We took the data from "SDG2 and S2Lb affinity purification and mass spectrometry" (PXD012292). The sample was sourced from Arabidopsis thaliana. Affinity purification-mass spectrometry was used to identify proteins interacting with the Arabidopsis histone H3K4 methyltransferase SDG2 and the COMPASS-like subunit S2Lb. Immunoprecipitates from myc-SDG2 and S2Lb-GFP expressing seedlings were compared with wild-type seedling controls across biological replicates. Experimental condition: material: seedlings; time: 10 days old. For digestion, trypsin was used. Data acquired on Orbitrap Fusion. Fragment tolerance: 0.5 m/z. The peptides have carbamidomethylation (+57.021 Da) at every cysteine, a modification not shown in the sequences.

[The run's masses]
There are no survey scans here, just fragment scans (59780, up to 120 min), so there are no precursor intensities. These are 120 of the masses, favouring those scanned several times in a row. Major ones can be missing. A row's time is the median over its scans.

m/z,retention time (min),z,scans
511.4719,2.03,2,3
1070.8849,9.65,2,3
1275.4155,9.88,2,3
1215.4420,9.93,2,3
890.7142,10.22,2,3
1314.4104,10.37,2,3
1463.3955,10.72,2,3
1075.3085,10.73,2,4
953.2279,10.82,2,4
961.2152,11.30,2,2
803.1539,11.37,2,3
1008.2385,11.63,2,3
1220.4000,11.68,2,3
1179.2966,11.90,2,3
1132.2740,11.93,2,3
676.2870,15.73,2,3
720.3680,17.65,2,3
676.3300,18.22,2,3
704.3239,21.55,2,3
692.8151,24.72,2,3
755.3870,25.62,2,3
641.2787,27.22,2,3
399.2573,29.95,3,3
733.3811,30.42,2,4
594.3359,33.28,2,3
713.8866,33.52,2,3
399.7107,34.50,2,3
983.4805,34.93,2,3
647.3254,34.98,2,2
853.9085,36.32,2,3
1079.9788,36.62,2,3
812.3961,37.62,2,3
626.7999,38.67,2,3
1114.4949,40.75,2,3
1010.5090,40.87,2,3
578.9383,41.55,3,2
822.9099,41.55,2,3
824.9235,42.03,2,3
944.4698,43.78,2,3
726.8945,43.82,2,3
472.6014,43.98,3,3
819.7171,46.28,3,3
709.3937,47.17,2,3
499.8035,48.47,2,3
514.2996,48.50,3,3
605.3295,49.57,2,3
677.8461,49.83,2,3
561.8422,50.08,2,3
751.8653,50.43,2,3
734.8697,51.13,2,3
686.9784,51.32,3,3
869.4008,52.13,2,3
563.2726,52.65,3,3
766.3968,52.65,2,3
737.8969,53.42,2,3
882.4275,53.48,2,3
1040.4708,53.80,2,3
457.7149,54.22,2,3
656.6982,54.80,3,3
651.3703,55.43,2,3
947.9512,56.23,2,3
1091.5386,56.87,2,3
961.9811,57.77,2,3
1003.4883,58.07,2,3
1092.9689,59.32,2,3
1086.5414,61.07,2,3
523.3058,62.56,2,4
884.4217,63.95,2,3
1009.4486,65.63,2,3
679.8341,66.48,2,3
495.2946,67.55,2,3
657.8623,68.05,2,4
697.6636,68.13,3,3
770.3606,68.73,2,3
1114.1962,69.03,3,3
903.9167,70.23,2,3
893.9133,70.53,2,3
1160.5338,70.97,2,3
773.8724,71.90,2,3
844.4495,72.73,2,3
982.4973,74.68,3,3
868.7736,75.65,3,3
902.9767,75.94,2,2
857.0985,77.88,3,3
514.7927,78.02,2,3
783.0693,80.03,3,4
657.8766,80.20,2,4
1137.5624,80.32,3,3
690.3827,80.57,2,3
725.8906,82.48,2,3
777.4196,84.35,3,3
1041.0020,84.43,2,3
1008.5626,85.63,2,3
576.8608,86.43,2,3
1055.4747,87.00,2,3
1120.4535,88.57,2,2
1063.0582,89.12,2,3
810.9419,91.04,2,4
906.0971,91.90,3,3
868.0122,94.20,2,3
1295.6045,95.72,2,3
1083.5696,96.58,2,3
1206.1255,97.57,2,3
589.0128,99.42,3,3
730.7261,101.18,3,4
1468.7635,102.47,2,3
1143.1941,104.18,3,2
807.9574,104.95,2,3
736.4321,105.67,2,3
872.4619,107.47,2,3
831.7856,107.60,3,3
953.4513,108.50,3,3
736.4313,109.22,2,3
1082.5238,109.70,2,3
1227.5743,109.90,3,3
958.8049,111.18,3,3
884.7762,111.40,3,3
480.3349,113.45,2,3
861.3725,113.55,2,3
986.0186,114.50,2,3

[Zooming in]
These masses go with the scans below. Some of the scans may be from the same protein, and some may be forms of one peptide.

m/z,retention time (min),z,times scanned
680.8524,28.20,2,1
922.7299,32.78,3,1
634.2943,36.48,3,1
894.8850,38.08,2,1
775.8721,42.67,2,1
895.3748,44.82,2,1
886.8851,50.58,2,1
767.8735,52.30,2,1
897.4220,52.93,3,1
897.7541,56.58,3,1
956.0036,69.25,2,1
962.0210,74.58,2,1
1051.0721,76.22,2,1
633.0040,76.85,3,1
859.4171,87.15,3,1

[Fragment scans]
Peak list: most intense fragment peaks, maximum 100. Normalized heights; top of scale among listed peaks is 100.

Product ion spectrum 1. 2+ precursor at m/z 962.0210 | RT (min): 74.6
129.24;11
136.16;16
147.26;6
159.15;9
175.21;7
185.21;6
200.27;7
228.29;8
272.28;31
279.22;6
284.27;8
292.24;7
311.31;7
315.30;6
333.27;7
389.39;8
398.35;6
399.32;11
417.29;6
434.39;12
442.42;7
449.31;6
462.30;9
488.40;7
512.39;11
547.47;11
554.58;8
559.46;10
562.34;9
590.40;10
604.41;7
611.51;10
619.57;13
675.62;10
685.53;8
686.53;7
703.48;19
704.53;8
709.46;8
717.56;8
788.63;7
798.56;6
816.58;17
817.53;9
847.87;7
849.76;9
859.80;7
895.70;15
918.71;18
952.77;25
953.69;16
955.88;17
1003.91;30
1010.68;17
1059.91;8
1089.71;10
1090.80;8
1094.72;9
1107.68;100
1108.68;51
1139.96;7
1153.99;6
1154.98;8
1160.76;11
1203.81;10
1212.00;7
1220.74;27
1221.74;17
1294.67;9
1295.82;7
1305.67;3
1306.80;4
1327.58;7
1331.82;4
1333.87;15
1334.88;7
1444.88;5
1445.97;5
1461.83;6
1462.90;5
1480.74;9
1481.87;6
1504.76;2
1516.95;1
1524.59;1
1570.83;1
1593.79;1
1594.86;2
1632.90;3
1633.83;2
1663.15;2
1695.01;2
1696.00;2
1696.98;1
Fragment ions:
129.24	a2 or y1-H2O
147.26	y1
315.30	b4
399.32	y3
434.39	a5
462.30	b5
512.39	y4
554.58	y10^2
562.34	a6
590.40	b6
611.51	y5
675.62	a7
685.53	b7-H2O
703.48	b7
704.53	b7 13C
788.63	a8
798.56	b8-H2O
816.58	b8
817.53	b8 13C
895.70	y8 or b9-H2O
1010.68	y9 or b10-H2O
1089.71	y10-H2O
1090.80	y10-H2O 13C
1107.68	y10
1108.68	y10 13C
1203.81	y11-NH3
1220.74	y11
1221.74	y11 13C
1333.87	y12
1334.88	y12 13C
1444.88	y13-NH3
1445.97	y13-NH3 13C
1461.83	y13
1462.90	y13 13C
Peptide call: GVTGFQILPN(deam)GNIVLHDK - probable

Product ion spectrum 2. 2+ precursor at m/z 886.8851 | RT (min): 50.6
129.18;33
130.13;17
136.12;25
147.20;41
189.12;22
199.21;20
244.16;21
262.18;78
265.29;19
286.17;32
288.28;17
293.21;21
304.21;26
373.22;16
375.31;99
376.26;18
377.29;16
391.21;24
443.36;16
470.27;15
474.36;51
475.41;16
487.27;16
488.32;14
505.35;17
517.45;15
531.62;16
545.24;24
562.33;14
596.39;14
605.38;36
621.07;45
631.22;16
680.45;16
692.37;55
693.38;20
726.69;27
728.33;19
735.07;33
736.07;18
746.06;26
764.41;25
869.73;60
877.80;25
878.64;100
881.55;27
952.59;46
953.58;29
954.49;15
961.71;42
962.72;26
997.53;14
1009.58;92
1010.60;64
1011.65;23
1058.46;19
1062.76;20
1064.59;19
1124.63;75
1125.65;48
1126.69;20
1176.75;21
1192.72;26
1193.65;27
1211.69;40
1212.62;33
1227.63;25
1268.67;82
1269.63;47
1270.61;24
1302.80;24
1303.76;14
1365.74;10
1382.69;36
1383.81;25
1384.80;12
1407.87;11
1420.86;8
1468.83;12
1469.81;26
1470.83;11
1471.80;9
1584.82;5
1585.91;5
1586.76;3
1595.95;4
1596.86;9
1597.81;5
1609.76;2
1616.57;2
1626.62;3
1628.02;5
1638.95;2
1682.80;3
Fragment ions:
129.18	y1-H2O
136.12	Y immonium
147.20	y1
189.12	b2
244.16	y2-H2O
262.18	y2
286.17	b3-H2O
304.21	b3
373.22	b4-H2O
375.31	y3
376.26	y3 13C
391.21	b4
474.36	y4
475.41	y4 13C
487.27	b5-H2O
505.35	b5 or y9^2
545.24	b6-NH3
562.33	b6
605.38	y5
631.22	b7-H2O
692.37	y6
693.38	y6 13C
764.41	b8
877.80	precursor-H2O^2
952.59	y8
953.58	y8 13C
1009.58	y9
1010.60	y9 13C
1124.63	y10
1125.65	y10 13C
1193.65	y11-H2O
1211.69	y11
1212.62	y11 13C
1268.67	y12
1269.63	y12 13C
1382.69	y13
1383.81	y13 13C
1469.81	y14
1470.83	y14 13C
1584.82	y15
1585.91	y15 13C
1609.76	b16-NH3
1626.62	b16
Peptide call: TSDSNGSDGPYSMVLDK - confident

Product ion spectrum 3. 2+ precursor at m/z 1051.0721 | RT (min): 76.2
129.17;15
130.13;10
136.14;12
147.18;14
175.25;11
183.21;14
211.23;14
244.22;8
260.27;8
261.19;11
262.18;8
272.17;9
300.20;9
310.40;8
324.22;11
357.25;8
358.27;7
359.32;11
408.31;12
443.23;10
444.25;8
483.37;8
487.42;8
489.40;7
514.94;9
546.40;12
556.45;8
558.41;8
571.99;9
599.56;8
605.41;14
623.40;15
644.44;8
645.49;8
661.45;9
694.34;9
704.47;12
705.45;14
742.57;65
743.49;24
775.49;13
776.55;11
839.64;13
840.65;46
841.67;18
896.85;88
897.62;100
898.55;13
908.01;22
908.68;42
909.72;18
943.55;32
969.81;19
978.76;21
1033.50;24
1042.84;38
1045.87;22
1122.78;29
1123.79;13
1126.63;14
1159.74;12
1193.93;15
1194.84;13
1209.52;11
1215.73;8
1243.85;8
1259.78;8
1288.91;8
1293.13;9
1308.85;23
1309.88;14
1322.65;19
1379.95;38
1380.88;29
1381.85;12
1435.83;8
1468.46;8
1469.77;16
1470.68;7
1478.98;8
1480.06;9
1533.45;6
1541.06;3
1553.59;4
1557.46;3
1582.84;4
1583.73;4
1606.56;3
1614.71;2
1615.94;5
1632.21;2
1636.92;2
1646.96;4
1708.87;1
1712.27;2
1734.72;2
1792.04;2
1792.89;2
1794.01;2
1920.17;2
Fragment ions:
129.17	y1-H2O
147.18	y1
260.27	y2
261.19	b2
408.31	b3
546.40	y5
605.41	b5-H2O
623.40	b5
645.49	y6
704.47	b6-H2O
705.45	b6-NH3
742.57	y7
743.49	y7 13C
775.49	b7-H2O
908.68	b8
909.72	b8 13C
1033.50	b10-NH3
1122.78	y11
1123.79	y11 13C
1193.93	y12
1194.84	y12 13C
1308.85	y13
1309.88	y13 13C
1379.95	y14
1380.88	y14 13C
1478.98	y15
1480.06	y15 13C
Peptide call: FIM(ox)NTVADAAPIVPVSAQLK - confident

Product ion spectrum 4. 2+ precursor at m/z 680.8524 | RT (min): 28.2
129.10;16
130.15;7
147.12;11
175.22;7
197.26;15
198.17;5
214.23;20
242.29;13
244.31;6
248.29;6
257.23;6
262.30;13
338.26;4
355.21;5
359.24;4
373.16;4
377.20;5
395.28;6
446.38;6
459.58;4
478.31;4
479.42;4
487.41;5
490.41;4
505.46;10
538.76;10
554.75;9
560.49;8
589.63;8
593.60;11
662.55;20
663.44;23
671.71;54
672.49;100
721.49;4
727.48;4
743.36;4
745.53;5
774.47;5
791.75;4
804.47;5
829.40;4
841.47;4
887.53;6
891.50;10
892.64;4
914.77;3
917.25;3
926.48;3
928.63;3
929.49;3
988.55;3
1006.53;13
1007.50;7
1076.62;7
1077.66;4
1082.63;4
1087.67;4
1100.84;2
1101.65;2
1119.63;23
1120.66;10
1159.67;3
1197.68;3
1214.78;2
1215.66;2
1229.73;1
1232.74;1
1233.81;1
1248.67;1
Fragment ions:
129.10	y1-H2O
147.12	y1
214.23	a2
242.29	b2
244.31	y2-H2O
262.30	y2
338.26	b3-NH3
355.21	b3
359.24	y3-H2O
377.20	y3
446.38	y8^2
487.41	y4-H2O
505.46	y4
560.49	y10^2
671.71	precursor-H2O^2
743.36	b7
804.47	y7
891.50	y8
892.64	y8 13C
988.55	y9-H2O
1006.53	y9
1007.50	y9 13C
1082.63	b10-NH3
1101.65	y10-H2O
1119.63	y10
1120.66	y10 13C
1197.68	b11-NH3
1215.66	y11-NH3
1232.74	y11
1233.81	y11 13C
Peptide call: QILDSDAIKDDK - confident

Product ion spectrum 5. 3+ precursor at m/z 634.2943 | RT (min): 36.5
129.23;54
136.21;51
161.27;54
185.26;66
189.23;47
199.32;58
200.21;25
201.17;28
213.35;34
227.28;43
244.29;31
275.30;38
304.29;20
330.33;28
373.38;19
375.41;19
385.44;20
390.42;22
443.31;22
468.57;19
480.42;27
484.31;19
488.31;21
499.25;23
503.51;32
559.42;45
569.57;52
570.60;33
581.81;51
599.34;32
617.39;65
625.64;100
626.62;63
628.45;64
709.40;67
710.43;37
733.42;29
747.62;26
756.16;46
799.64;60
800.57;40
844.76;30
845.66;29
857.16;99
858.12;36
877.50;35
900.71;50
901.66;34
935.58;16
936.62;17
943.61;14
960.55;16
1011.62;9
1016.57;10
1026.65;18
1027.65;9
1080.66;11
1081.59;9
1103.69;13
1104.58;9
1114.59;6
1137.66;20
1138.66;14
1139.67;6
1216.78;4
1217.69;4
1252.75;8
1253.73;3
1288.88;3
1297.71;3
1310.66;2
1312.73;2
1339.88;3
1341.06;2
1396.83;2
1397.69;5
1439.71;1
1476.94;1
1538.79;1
Against scan 2, this peptide measures about 128.11 Da heavier. Shared peaks include scan 2's b2 and b3. Moved by the same mass: scan 2's y1 to 275.30 (y2 here), y2 to 390.42 (y3 here), y3 to 503.51 (y4 here), y5 to 733.42 (y6 here), y8 to 1080.66 (y9 here).
Fragment ions:
136.21	Y immonium
161.27	a2
189.23	b2
275.30	y2
304.29	b3
390.42	y3
488.31	b5-NH3
503.51	y4
569.57	y10^2
628.45	precursor-H2O^3
733.42	y6
756.16	y14^2 or b15^2
799.64	y15^2
857.16	y16^2
900.71	y17^2
1080.66	y9
1081.59	y9 13C
1137.66	y10
1138.66	y10 13C
1252.75	y11
1253.73	y11 13C
1339.88	y12
1341.06	y12 13C
1396.83	y13
Peptide call: TSDSNGSDGPYSMVLDKK - confident

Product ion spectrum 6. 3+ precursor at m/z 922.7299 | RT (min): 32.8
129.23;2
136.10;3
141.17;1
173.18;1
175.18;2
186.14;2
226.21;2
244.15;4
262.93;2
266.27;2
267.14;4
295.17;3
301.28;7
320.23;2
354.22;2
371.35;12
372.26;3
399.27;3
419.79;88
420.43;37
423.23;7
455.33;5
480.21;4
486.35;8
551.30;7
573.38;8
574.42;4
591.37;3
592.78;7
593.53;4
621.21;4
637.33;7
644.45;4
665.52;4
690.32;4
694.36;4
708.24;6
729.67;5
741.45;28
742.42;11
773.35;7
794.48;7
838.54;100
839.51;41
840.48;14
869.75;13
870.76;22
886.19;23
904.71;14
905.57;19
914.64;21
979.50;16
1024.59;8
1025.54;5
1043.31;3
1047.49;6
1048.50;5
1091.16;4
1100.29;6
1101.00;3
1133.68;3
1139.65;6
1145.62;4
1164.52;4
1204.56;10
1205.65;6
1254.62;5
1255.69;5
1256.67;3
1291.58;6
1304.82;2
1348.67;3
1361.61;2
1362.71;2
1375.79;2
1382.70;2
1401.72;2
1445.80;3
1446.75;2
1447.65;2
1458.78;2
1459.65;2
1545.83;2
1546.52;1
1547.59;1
Fragment ions: -
Peptide call: unknown

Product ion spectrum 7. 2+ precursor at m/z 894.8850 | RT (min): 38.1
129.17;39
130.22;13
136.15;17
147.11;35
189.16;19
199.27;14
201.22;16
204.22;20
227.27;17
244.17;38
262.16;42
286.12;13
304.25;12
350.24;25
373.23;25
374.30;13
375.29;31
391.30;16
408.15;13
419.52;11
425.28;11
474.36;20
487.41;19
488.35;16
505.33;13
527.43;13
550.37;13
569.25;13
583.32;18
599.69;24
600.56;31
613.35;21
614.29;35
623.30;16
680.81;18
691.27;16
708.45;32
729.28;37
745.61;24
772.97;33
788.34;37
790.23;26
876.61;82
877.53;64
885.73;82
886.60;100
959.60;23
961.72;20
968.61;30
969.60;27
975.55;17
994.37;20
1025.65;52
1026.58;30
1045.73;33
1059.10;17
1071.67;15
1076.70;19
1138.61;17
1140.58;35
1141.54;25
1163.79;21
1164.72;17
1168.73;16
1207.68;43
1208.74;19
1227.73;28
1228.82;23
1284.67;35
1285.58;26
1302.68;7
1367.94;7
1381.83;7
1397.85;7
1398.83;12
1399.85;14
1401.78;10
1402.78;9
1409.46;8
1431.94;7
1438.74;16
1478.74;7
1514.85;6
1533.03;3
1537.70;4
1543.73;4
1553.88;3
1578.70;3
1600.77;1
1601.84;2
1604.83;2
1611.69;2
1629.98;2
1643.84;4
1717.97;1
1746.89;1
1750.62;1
Compared with scan 2, this peptide measures about 16.00 Da heavier. Recurring here: scan 2's b2, b3, b4, y1, y2, y3 and y4. Shifted by that mass: scan 2's y6 to 708.45, y8 to 968.61, y9 to 1025.65, y10 to 1140.58, y11 to 1227.73.
Fragment ions:
129.17	y1-H2O
136.15	Y immonium
147.11	y1
189.16	b2
262.16	y2
286.12	b3-H2O
304.25	b3
373.23	b4-H2O
375.29	y3
391.30	b4
474.36	y4
487.41	b5-H2O
505.33	b5
614.29	y11^2
708.45	y6
885.73	precursor-H2O^2
968.61	y8
1025.65	y9
1026.58	y9 13C
1140.58	y10
1141.54	y10 13C
1168.73	b12
1227.73	y11
1228.82	y11 13C
1284.67	y12
1285.58	y12 13C
1381.83	y13-NH3
1398.83	y13
1600.77	y15
1601.84	y15 13C
Peptide call: TSDSNGSDGPYSM(ox)VLDK - confident

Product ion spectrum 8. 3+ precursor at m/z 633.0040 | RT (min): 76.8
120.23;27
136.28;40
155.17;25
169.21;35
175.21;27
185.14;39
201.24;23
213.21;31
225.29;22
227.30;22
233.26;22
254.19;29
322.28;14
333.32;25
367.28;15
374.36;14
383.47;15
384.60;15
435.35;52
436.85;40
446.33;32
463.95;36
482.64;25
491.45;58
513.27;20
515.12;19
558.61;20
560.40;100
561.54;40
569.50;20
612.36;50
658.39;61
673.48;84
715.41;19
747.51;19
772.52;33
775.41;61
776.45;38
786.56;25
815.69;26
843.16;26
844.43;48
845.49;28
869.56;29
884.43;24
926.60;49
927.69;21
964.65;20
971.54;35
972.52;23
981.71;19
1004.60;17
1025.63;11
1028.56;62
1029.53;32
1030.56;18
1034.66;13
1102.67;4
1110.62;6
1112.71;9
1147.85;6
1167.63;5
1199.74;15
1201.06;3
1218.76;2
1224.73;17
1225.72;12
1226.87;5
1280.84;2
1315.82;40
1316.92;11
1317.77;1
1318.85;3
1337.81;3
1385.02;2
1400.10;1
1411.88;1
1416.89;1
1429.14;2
Fragment ions:
136.28	Y immonium
175.21	y1
333.32	y3
435.35	y8^2
436.85	b7^2
446.33	y4
463.95	y9^2
513.27	b4
515.12	b9^2
560.40	y5
561.54	y5 13C
612.36	b5
673.48	y6
772.52	y7
775.41	b6
776.45	b6 13C
844.43	a7
869.56	y8
926.60	y9
927.69	y9 13C
971.54	b8
972.52	b8 13C
1025.63	y10
1028.56	b9
1029.53	b9 13C
1224.73	b11
1225.72	b11 13C
1337.81	b12
Peptide call: DYPHVYPVGPVLNLTGR - confident

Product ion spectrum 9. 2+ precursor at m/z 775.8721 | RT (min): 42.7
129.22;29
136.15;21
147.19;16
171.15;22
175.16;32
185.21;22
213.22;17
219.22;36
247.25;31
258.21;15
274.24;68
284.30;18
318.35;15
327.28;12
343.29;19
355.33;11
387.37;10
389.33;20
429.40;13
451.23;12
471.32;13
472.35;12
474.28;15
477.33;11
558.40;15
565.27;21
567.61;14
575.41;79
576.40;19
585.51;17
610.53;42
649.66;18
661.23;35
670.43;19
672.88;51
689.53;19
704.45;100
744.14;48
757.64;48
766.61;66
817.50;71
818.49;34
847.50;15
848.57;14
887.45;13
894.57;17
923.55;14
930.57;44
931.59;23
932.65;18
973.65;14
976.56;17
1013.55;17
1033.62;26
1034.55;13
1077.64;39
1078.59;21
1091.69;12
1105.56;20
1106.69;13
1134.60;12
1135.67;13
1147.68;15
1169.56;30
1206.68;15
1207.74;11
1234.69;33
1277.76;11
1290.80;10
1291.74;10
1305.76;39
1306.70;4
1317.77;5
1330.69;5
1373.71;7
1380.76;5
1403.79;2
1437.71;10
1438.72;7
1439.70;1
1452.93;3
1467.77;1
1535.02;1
Fragment ions:
171.15	b2
175.16	y1
258.21	b3
274.24	y2
327.28	b4-H2O
389.33	y3
474.28	b5
558.40	y5-NH3
575.41	y5
576.40	y5 13C
704.45	y6
766.61	precursor-H2O^2
817.50	y7
818.49	y7 13C
847.50	b8
930.57	y8
931.59	y8 13C
976.56	b9
1033.62	b10
1034.55	b10 13C
1077.64	y9
1078.59	y9 13C
1134.60	a11
1206.68	y10
1207.74	y10 13C
1277.76	b12
1380.76	y12
1437.71	y13
1438.72	y13 13C
Peptide call: IGSSEM(ox)LIEGEDVR - confident

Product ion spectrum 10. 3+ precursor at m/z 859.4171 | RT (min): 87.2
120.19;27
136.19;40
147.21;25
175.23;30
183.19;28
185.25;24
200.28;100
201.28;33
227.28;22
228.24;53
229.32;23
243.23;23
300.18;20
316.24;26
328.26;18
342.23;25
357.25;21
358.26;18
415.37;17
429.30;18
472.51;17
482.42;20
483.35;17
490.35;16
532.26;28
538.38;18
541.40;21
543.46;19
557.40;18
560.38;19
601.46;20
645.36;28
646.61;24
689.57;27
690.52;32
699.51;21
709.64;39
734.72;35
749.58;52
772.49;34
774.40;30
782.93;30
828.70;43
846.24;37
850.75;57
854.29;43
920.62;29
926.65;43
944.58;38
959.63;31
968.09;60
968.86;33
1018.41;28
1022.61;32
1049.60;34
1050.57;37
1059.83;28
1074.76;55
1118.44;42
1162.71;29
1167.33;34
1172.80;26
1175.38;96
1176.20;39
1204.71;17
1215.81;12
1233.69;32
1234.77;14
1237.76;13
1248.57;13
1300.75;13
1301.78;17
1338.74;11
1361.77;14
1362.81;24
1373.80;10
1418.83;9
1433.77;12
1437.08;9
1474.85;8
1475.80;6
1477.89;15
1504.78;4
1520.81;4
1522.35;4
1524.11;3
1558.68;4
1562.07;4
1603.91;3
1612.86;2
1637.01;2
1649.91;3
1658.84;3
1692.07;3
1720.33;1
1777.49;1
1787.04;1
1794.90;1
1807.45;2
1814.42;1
Fragment ions:
120.19	F immonium
136.19	Y immonium
175.23	y1
200.28	a2
228.24	b2
342.23	b3
429.30	b4
482.42	y4
645.36	y5
846.24	y14^2
968.09	y16^2
1049.60	y8
1074.76	y18^2
1118.44	y19^2
1162.71	y9
1175.38	y20^2
1233.69	y10
1234.77	y10 13C
1361.77	y11
1474.85	y12
1475.80	y12 13C
1603.91	y13
Peptide call: NINSNVEDSELQALFEQYGHIR - confident

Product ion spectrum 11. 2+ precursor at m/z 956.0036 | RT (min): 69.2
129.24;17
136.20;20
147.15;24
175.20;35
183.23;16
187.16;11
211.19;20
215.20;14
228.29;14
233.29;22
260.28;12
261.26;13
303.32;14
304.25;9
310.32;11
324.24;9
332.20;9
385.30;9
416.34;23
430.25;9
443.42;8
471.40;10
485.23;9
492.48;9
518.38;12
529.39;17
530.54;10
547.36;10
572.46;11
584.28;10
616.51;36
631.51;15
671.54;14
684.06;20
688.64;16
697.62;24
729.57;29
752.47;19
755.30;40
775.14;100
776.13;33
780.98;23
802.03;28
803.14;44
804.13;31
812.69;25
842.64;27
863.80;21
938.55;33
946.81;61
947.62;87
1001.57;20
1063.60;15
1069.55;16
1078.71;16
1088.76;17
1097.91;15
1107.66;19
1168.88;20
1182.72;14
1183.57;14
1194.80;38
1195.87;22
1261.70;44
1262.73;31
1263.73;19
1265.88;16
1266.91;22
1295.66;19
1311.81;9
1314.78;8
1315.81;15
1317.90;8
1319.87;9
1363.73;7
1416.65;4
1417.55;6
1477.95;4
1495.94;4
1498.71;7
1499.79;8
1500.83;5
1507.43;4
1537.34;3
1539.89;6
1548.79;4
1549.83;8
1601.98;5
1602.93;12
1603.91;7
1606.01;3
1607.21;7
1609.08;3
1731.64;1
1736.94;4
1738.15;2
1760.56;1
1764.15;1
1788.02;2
Fragment ions:
175.20	y1
260.28	a3
303.32	y2
385.30	b4-H2O
416.34	y3
518.38	b5
529.39	y4
616.51	y5
688.64	y12-H2O^2
697.62	y12^2
729.57	y6
755.30	y13^2
812.69	y14^2
842.64	y7
946.81	precursor-H2O^2
1069.55	b10
1107.66	y9
1182.72	b11
1194.80	y10
1195.87	y10 13C
1265.88	y11
1295.66	b12
1477.95	b14-H2O
1495.94	b14
1606.01	y14-H2O
1609.08	b15
1736.94	b16
Peptide call: TSVDDQASQHLLSLLQR - confident

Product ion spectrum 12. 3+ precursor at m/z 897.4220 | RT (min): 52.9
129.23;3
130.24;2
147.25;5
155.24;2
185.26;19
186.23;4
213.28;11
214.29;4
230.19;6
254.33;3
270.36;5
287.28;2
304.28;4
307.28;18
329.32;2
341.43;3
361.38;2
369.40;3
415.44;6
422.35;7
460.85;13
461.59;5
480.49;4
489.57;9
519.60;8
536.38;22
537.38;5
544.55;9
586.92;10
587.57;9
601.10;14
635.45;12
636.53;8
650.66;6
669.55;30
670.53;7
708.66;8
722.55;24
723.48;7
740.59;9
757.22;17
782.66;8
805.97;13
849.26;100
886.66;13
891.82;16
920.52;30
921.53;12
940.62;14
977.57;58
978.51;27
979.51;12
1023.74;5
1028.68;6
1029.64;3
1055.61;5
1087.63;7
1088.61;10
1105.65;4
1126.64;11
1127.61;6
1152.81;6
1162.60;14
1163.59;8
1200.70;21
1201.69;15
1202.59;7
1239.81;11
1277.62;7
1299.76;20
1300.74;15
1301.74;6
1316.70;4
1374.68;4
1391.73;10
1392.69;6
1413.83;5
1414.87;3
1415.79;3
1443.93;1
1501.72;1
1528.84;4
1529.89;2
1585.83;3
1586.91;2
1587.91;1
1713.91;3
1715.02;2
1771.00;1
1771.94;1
Fragment ions:
129.23	y1-H2O
147.25	y1
185.26	a2
213.28	b2
270.36	b3
307.28	y2
369.40	b4
422.35	y3
460.85	y8^2
489.57	y9^2
519.60	b10^2
536.38	y4
537.38	y4 13C
601.10	b11^2
635.45	y5 or b6
650.66	b12^2
722.55	y6
723.48	y6 13C
782.66	b7
891.82	precursor-H2O^3
920.52	y8
921.53	y8 13C
940.62	b9
977.57	y9
978.51	y9 13C
1087.63	y10-H2O
1105.65	y10
1152.81	y21-H2O^2
1162.60	y11
1163.59	y11 13C
1200.70	b11
1201.69	b11 13C
1239.81	y23^2
1277.62	y12
1299.76	b12
1300.74	b12 13C
1374.68	y13-NH3
1391.73	y13
1392.69	y13 13C
1413.83	b13
1414.87	b13 13C
1528.84	b14
1529.89	b14 13C
1585.83	b15
1586.91	b15 13C
1713.91	b16
1715.02	b16 13C
1771.00	b17
1771.94	b17 13C
Peptide call: IVGVEHFTGPYVNDGQGPTSVNDCK - confident

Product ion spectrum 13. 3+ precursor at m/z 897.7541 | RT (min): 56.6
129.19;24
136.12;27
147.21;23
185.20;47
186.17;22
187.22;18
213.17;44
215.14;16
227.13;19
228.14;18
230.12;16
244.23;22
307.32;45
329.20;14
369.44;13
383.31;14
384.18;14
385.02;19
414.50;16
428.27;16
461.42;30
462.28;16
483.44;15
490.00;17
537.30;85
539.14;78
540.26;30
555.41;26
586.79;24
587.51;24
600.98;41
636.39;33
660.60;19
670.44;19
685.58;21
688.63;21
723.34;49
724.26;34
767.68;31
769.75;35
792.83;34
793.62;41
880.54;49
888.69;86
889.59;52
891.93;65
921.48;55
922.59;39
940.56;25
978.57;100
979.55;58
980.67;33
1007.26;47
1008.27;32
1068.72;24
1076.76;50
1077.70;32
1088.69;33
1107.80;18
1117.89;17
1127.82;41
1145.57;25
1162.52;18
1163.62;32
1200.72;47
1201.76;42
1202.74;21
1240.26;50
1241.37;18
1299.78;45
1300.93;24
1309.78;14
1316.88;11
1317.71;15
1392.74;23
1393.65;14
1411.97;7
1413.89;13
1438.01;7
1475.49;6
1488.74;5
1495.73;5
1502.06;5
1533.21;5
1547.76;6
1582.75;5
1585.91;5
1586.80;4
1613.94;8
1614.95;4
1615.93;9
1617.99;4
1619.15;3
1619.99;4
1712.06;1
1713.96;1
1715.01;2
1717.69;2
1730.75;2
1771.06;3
Compared with scan 12, this peptide measures about 1.00 Da heavier. Shared peaks include that scan's b13, b15, b16, b17, y1, y2, y9^2 and y23^2.
Fragment ions:
129.19	y1-H2O
136.12	Y immonium
147.21	y1
185.20	a2
213.17	b2
307.32	y2
369.44	b4
461.42	y8^2
490.00	y9^2
537.30	y4
600.98	b11^2
636.39	y5
723.34	y6
793.62	b15^2
891.93	precursor-H2O^3
921.48	y8
922.59	y8 13C
940.56	b9
978.57	y9
979.55	y9 13C
1145.57	y11-H2O
1163.62	y11
1200.72	b11
1201.76	b11 13C
1240.26	y23^2
1299.78	b12
1300.93	b12 13C
1392.74	y13
1393.65	y13 13C
1413.89	b13
1585.91	b15
1586.80	b15 13C
1713.96	b16
1771.06	b17
Peptide call: IVGVEHFTGPYVNDGQGPTSVN(deam)DCK - probable

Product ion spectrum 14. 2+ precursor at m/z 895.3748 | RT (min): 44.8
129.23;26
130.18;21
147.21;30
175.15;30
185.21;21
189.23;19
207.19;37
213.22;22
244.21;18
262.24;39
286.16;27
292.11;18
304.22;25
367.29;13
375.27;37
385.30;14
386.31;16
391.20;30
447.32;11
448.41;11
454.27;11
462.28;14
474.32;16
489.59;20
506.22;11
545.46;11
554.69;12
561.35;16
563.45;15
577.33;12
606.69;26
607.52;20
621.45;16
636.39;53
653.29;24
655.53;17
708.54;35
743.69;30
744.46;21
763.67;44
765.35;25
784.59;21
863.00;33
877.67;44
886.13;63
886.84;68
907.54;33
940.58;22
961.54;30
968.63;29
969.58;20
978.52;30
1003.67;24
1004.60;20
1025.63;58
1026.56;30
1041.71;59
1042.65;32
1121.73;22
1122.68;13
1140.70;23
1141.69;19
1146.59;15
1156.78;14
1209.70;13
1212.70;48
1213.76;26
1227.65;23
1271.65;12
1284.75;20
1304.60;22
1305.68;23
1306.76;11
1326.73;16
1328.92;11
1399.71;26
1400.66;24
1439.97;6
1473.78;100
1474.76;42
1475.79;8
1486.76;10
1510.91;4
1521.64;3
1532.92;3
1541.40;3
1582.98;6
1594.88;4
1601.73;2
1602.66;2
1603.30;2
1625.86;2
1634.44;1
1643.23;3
Compared with scan 7, this peptide measures about 0.98 Da heavier. Shared peaks include that scan's y3, y4, y6, y8, y9, y10, y11 and y12.
Fragment ions:
129.23	y1-H2O
147.21	y1
189.23	b2
244.21	y2-H2O
262.24	y2
286.16	b3-H2O
304.22	b3
375.27	y3
391.20	b4
474.32	y4
506.22	b5
621.45	y5
708.54	y6
765.35	b8
886.84	precursor-H2O^2
968.63	y8
969.58	y8 13C
1025.63	y9
1026.56	y9 13C
1140.70	y10
1141.69	y10 13C
1227.65	y11
1284.75	y12
1399.71	y13
1400.66	y13 13C
1486.76	y14
1601.73	y15
1625.86	b16-H2O
Peptide call: TSDSN(deam)GSDGPYSM(ox)VLDK - confident

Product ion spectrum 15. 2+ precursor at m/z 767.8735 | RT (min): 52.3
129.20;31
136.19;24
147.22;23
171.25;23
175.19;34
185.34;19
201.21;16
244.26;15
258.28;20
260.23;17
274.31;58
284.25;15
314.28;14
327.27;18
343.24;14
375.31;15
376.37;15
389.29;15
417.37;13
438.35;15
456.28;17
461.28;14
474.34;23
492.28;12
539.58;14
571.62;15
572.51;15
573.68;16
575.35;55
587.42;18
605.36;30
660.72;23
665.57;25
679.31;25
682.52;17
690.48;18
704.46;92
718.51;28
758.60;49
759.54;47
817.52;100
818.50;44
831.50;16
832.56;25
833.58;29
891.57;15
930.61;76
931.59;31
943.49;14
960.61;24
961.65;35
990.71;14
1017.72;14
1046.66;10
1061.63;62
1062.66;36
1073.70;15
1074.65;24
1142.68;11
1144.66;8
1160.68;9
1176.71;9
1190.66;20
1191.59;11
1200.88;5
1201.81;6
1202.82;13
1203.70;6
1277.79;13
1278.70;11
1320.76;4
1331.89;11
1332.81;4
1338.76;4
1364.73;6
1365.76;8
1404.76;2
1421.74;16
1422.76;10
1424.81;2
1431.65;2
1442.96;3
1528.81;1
Compared with scan 9, the neutral mass is about 16.00 Da lighter. The peaks in common include scan 9's b5, y1, y2, y3, y5, y6, y7 and y8. Shifted by that mass: scan 9's b8 to 831.50, b9 to 960.61, b10 to 1017.72, y9 to 1061.63, y10 to 1190.66.
Fragment ions:
171.25	b2
175.19	y1
258.28	b3
274.31	y2
327.27	b4-H2O
389.29	y3
456.28	b5-H2O
474.34	b5
575.35	y5
587.42	b6-H2O
605.36	b6
690.48	a7
704.46	y6
718.51	b7
758.60	precursor-H2O^2
817.52	y7
818.50	y7 13C
831.50	b8
930.61	y8
931.59	y8 13C
960.61	b9
1017.72	b10
1061.63	y9
1062.66	y9 13C
1190.66	y10
1191.59	y10 13C
1277.79	y11
1278.70	y11 13C
1364.73	y12
1404.76	y13-NH3
1421.74	y13
1422.76	y13 13C
Peptide call: IGSSEMLIEGEDVR - confident

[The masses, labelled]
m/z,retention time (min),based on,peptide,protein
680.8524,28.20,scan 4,QILDSDAIKDDK,PAT1
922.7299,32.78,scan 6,no label,-
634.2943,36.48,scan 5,TSDSNGSDGPYSMVLDKK,At1g78830
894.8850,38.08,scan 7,TSDSNGSDGPYSM(ox)VLDK,At1g78830
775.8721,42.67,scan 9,IGSSEM(ox)LIEGEDVR,CBE1
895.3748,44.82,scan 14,TSDSN(deam)GSDGPYSM(ox)VLDK,At1g78830
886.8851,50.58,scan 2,TSDSNGSDGPYSMVLDK,At1g78830
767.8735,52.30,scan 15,IGSSEMLIEGEDVR,CBE1
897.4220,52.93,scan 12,IVGVEHFTGPYVNDGQGPTSVNDCK,At1g78830 (or a close relative)
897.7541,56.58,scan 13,IVGVEHFTGPYVNDGQGPTSVN(deam)DCK,At1g78830 (or a close relative)
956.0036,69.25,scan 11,TSVDDQASQHLLSLLQR,CBE1
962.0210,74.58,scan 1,GVTGFQILPN(deam)GNIVLHDK,At1g78830
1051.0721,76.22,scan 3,FIM(ox)NTVADAAPIVPVSAQLK,protein-synthesizing GTPase (A0A384KBB6)
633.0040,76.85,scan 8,DYPHVYPVGPVLNLTGR,UGT71C5
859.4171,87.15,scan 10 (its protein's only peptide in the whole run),NINSNVEDSELQALFEQYGHIR,ML3 (rests on one peptide)

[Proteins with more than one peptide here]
- Scans 1, 2, 5, 7, 12, 13 and 14: 4 peptides of EP1-like glycoprotein 2 (At1g78830, Q9ZVA2). These scans cover residues 136-153, 187-204 and 387-411 of its 455 residues. 1 of the peptides could also come from a close relative.
- Scans 9, 11 and 15: 2 peptides of Chorismate synthase (CBE1, Q56YR0). These scans cover residues 358-371 and 602-618 of its 991 residues.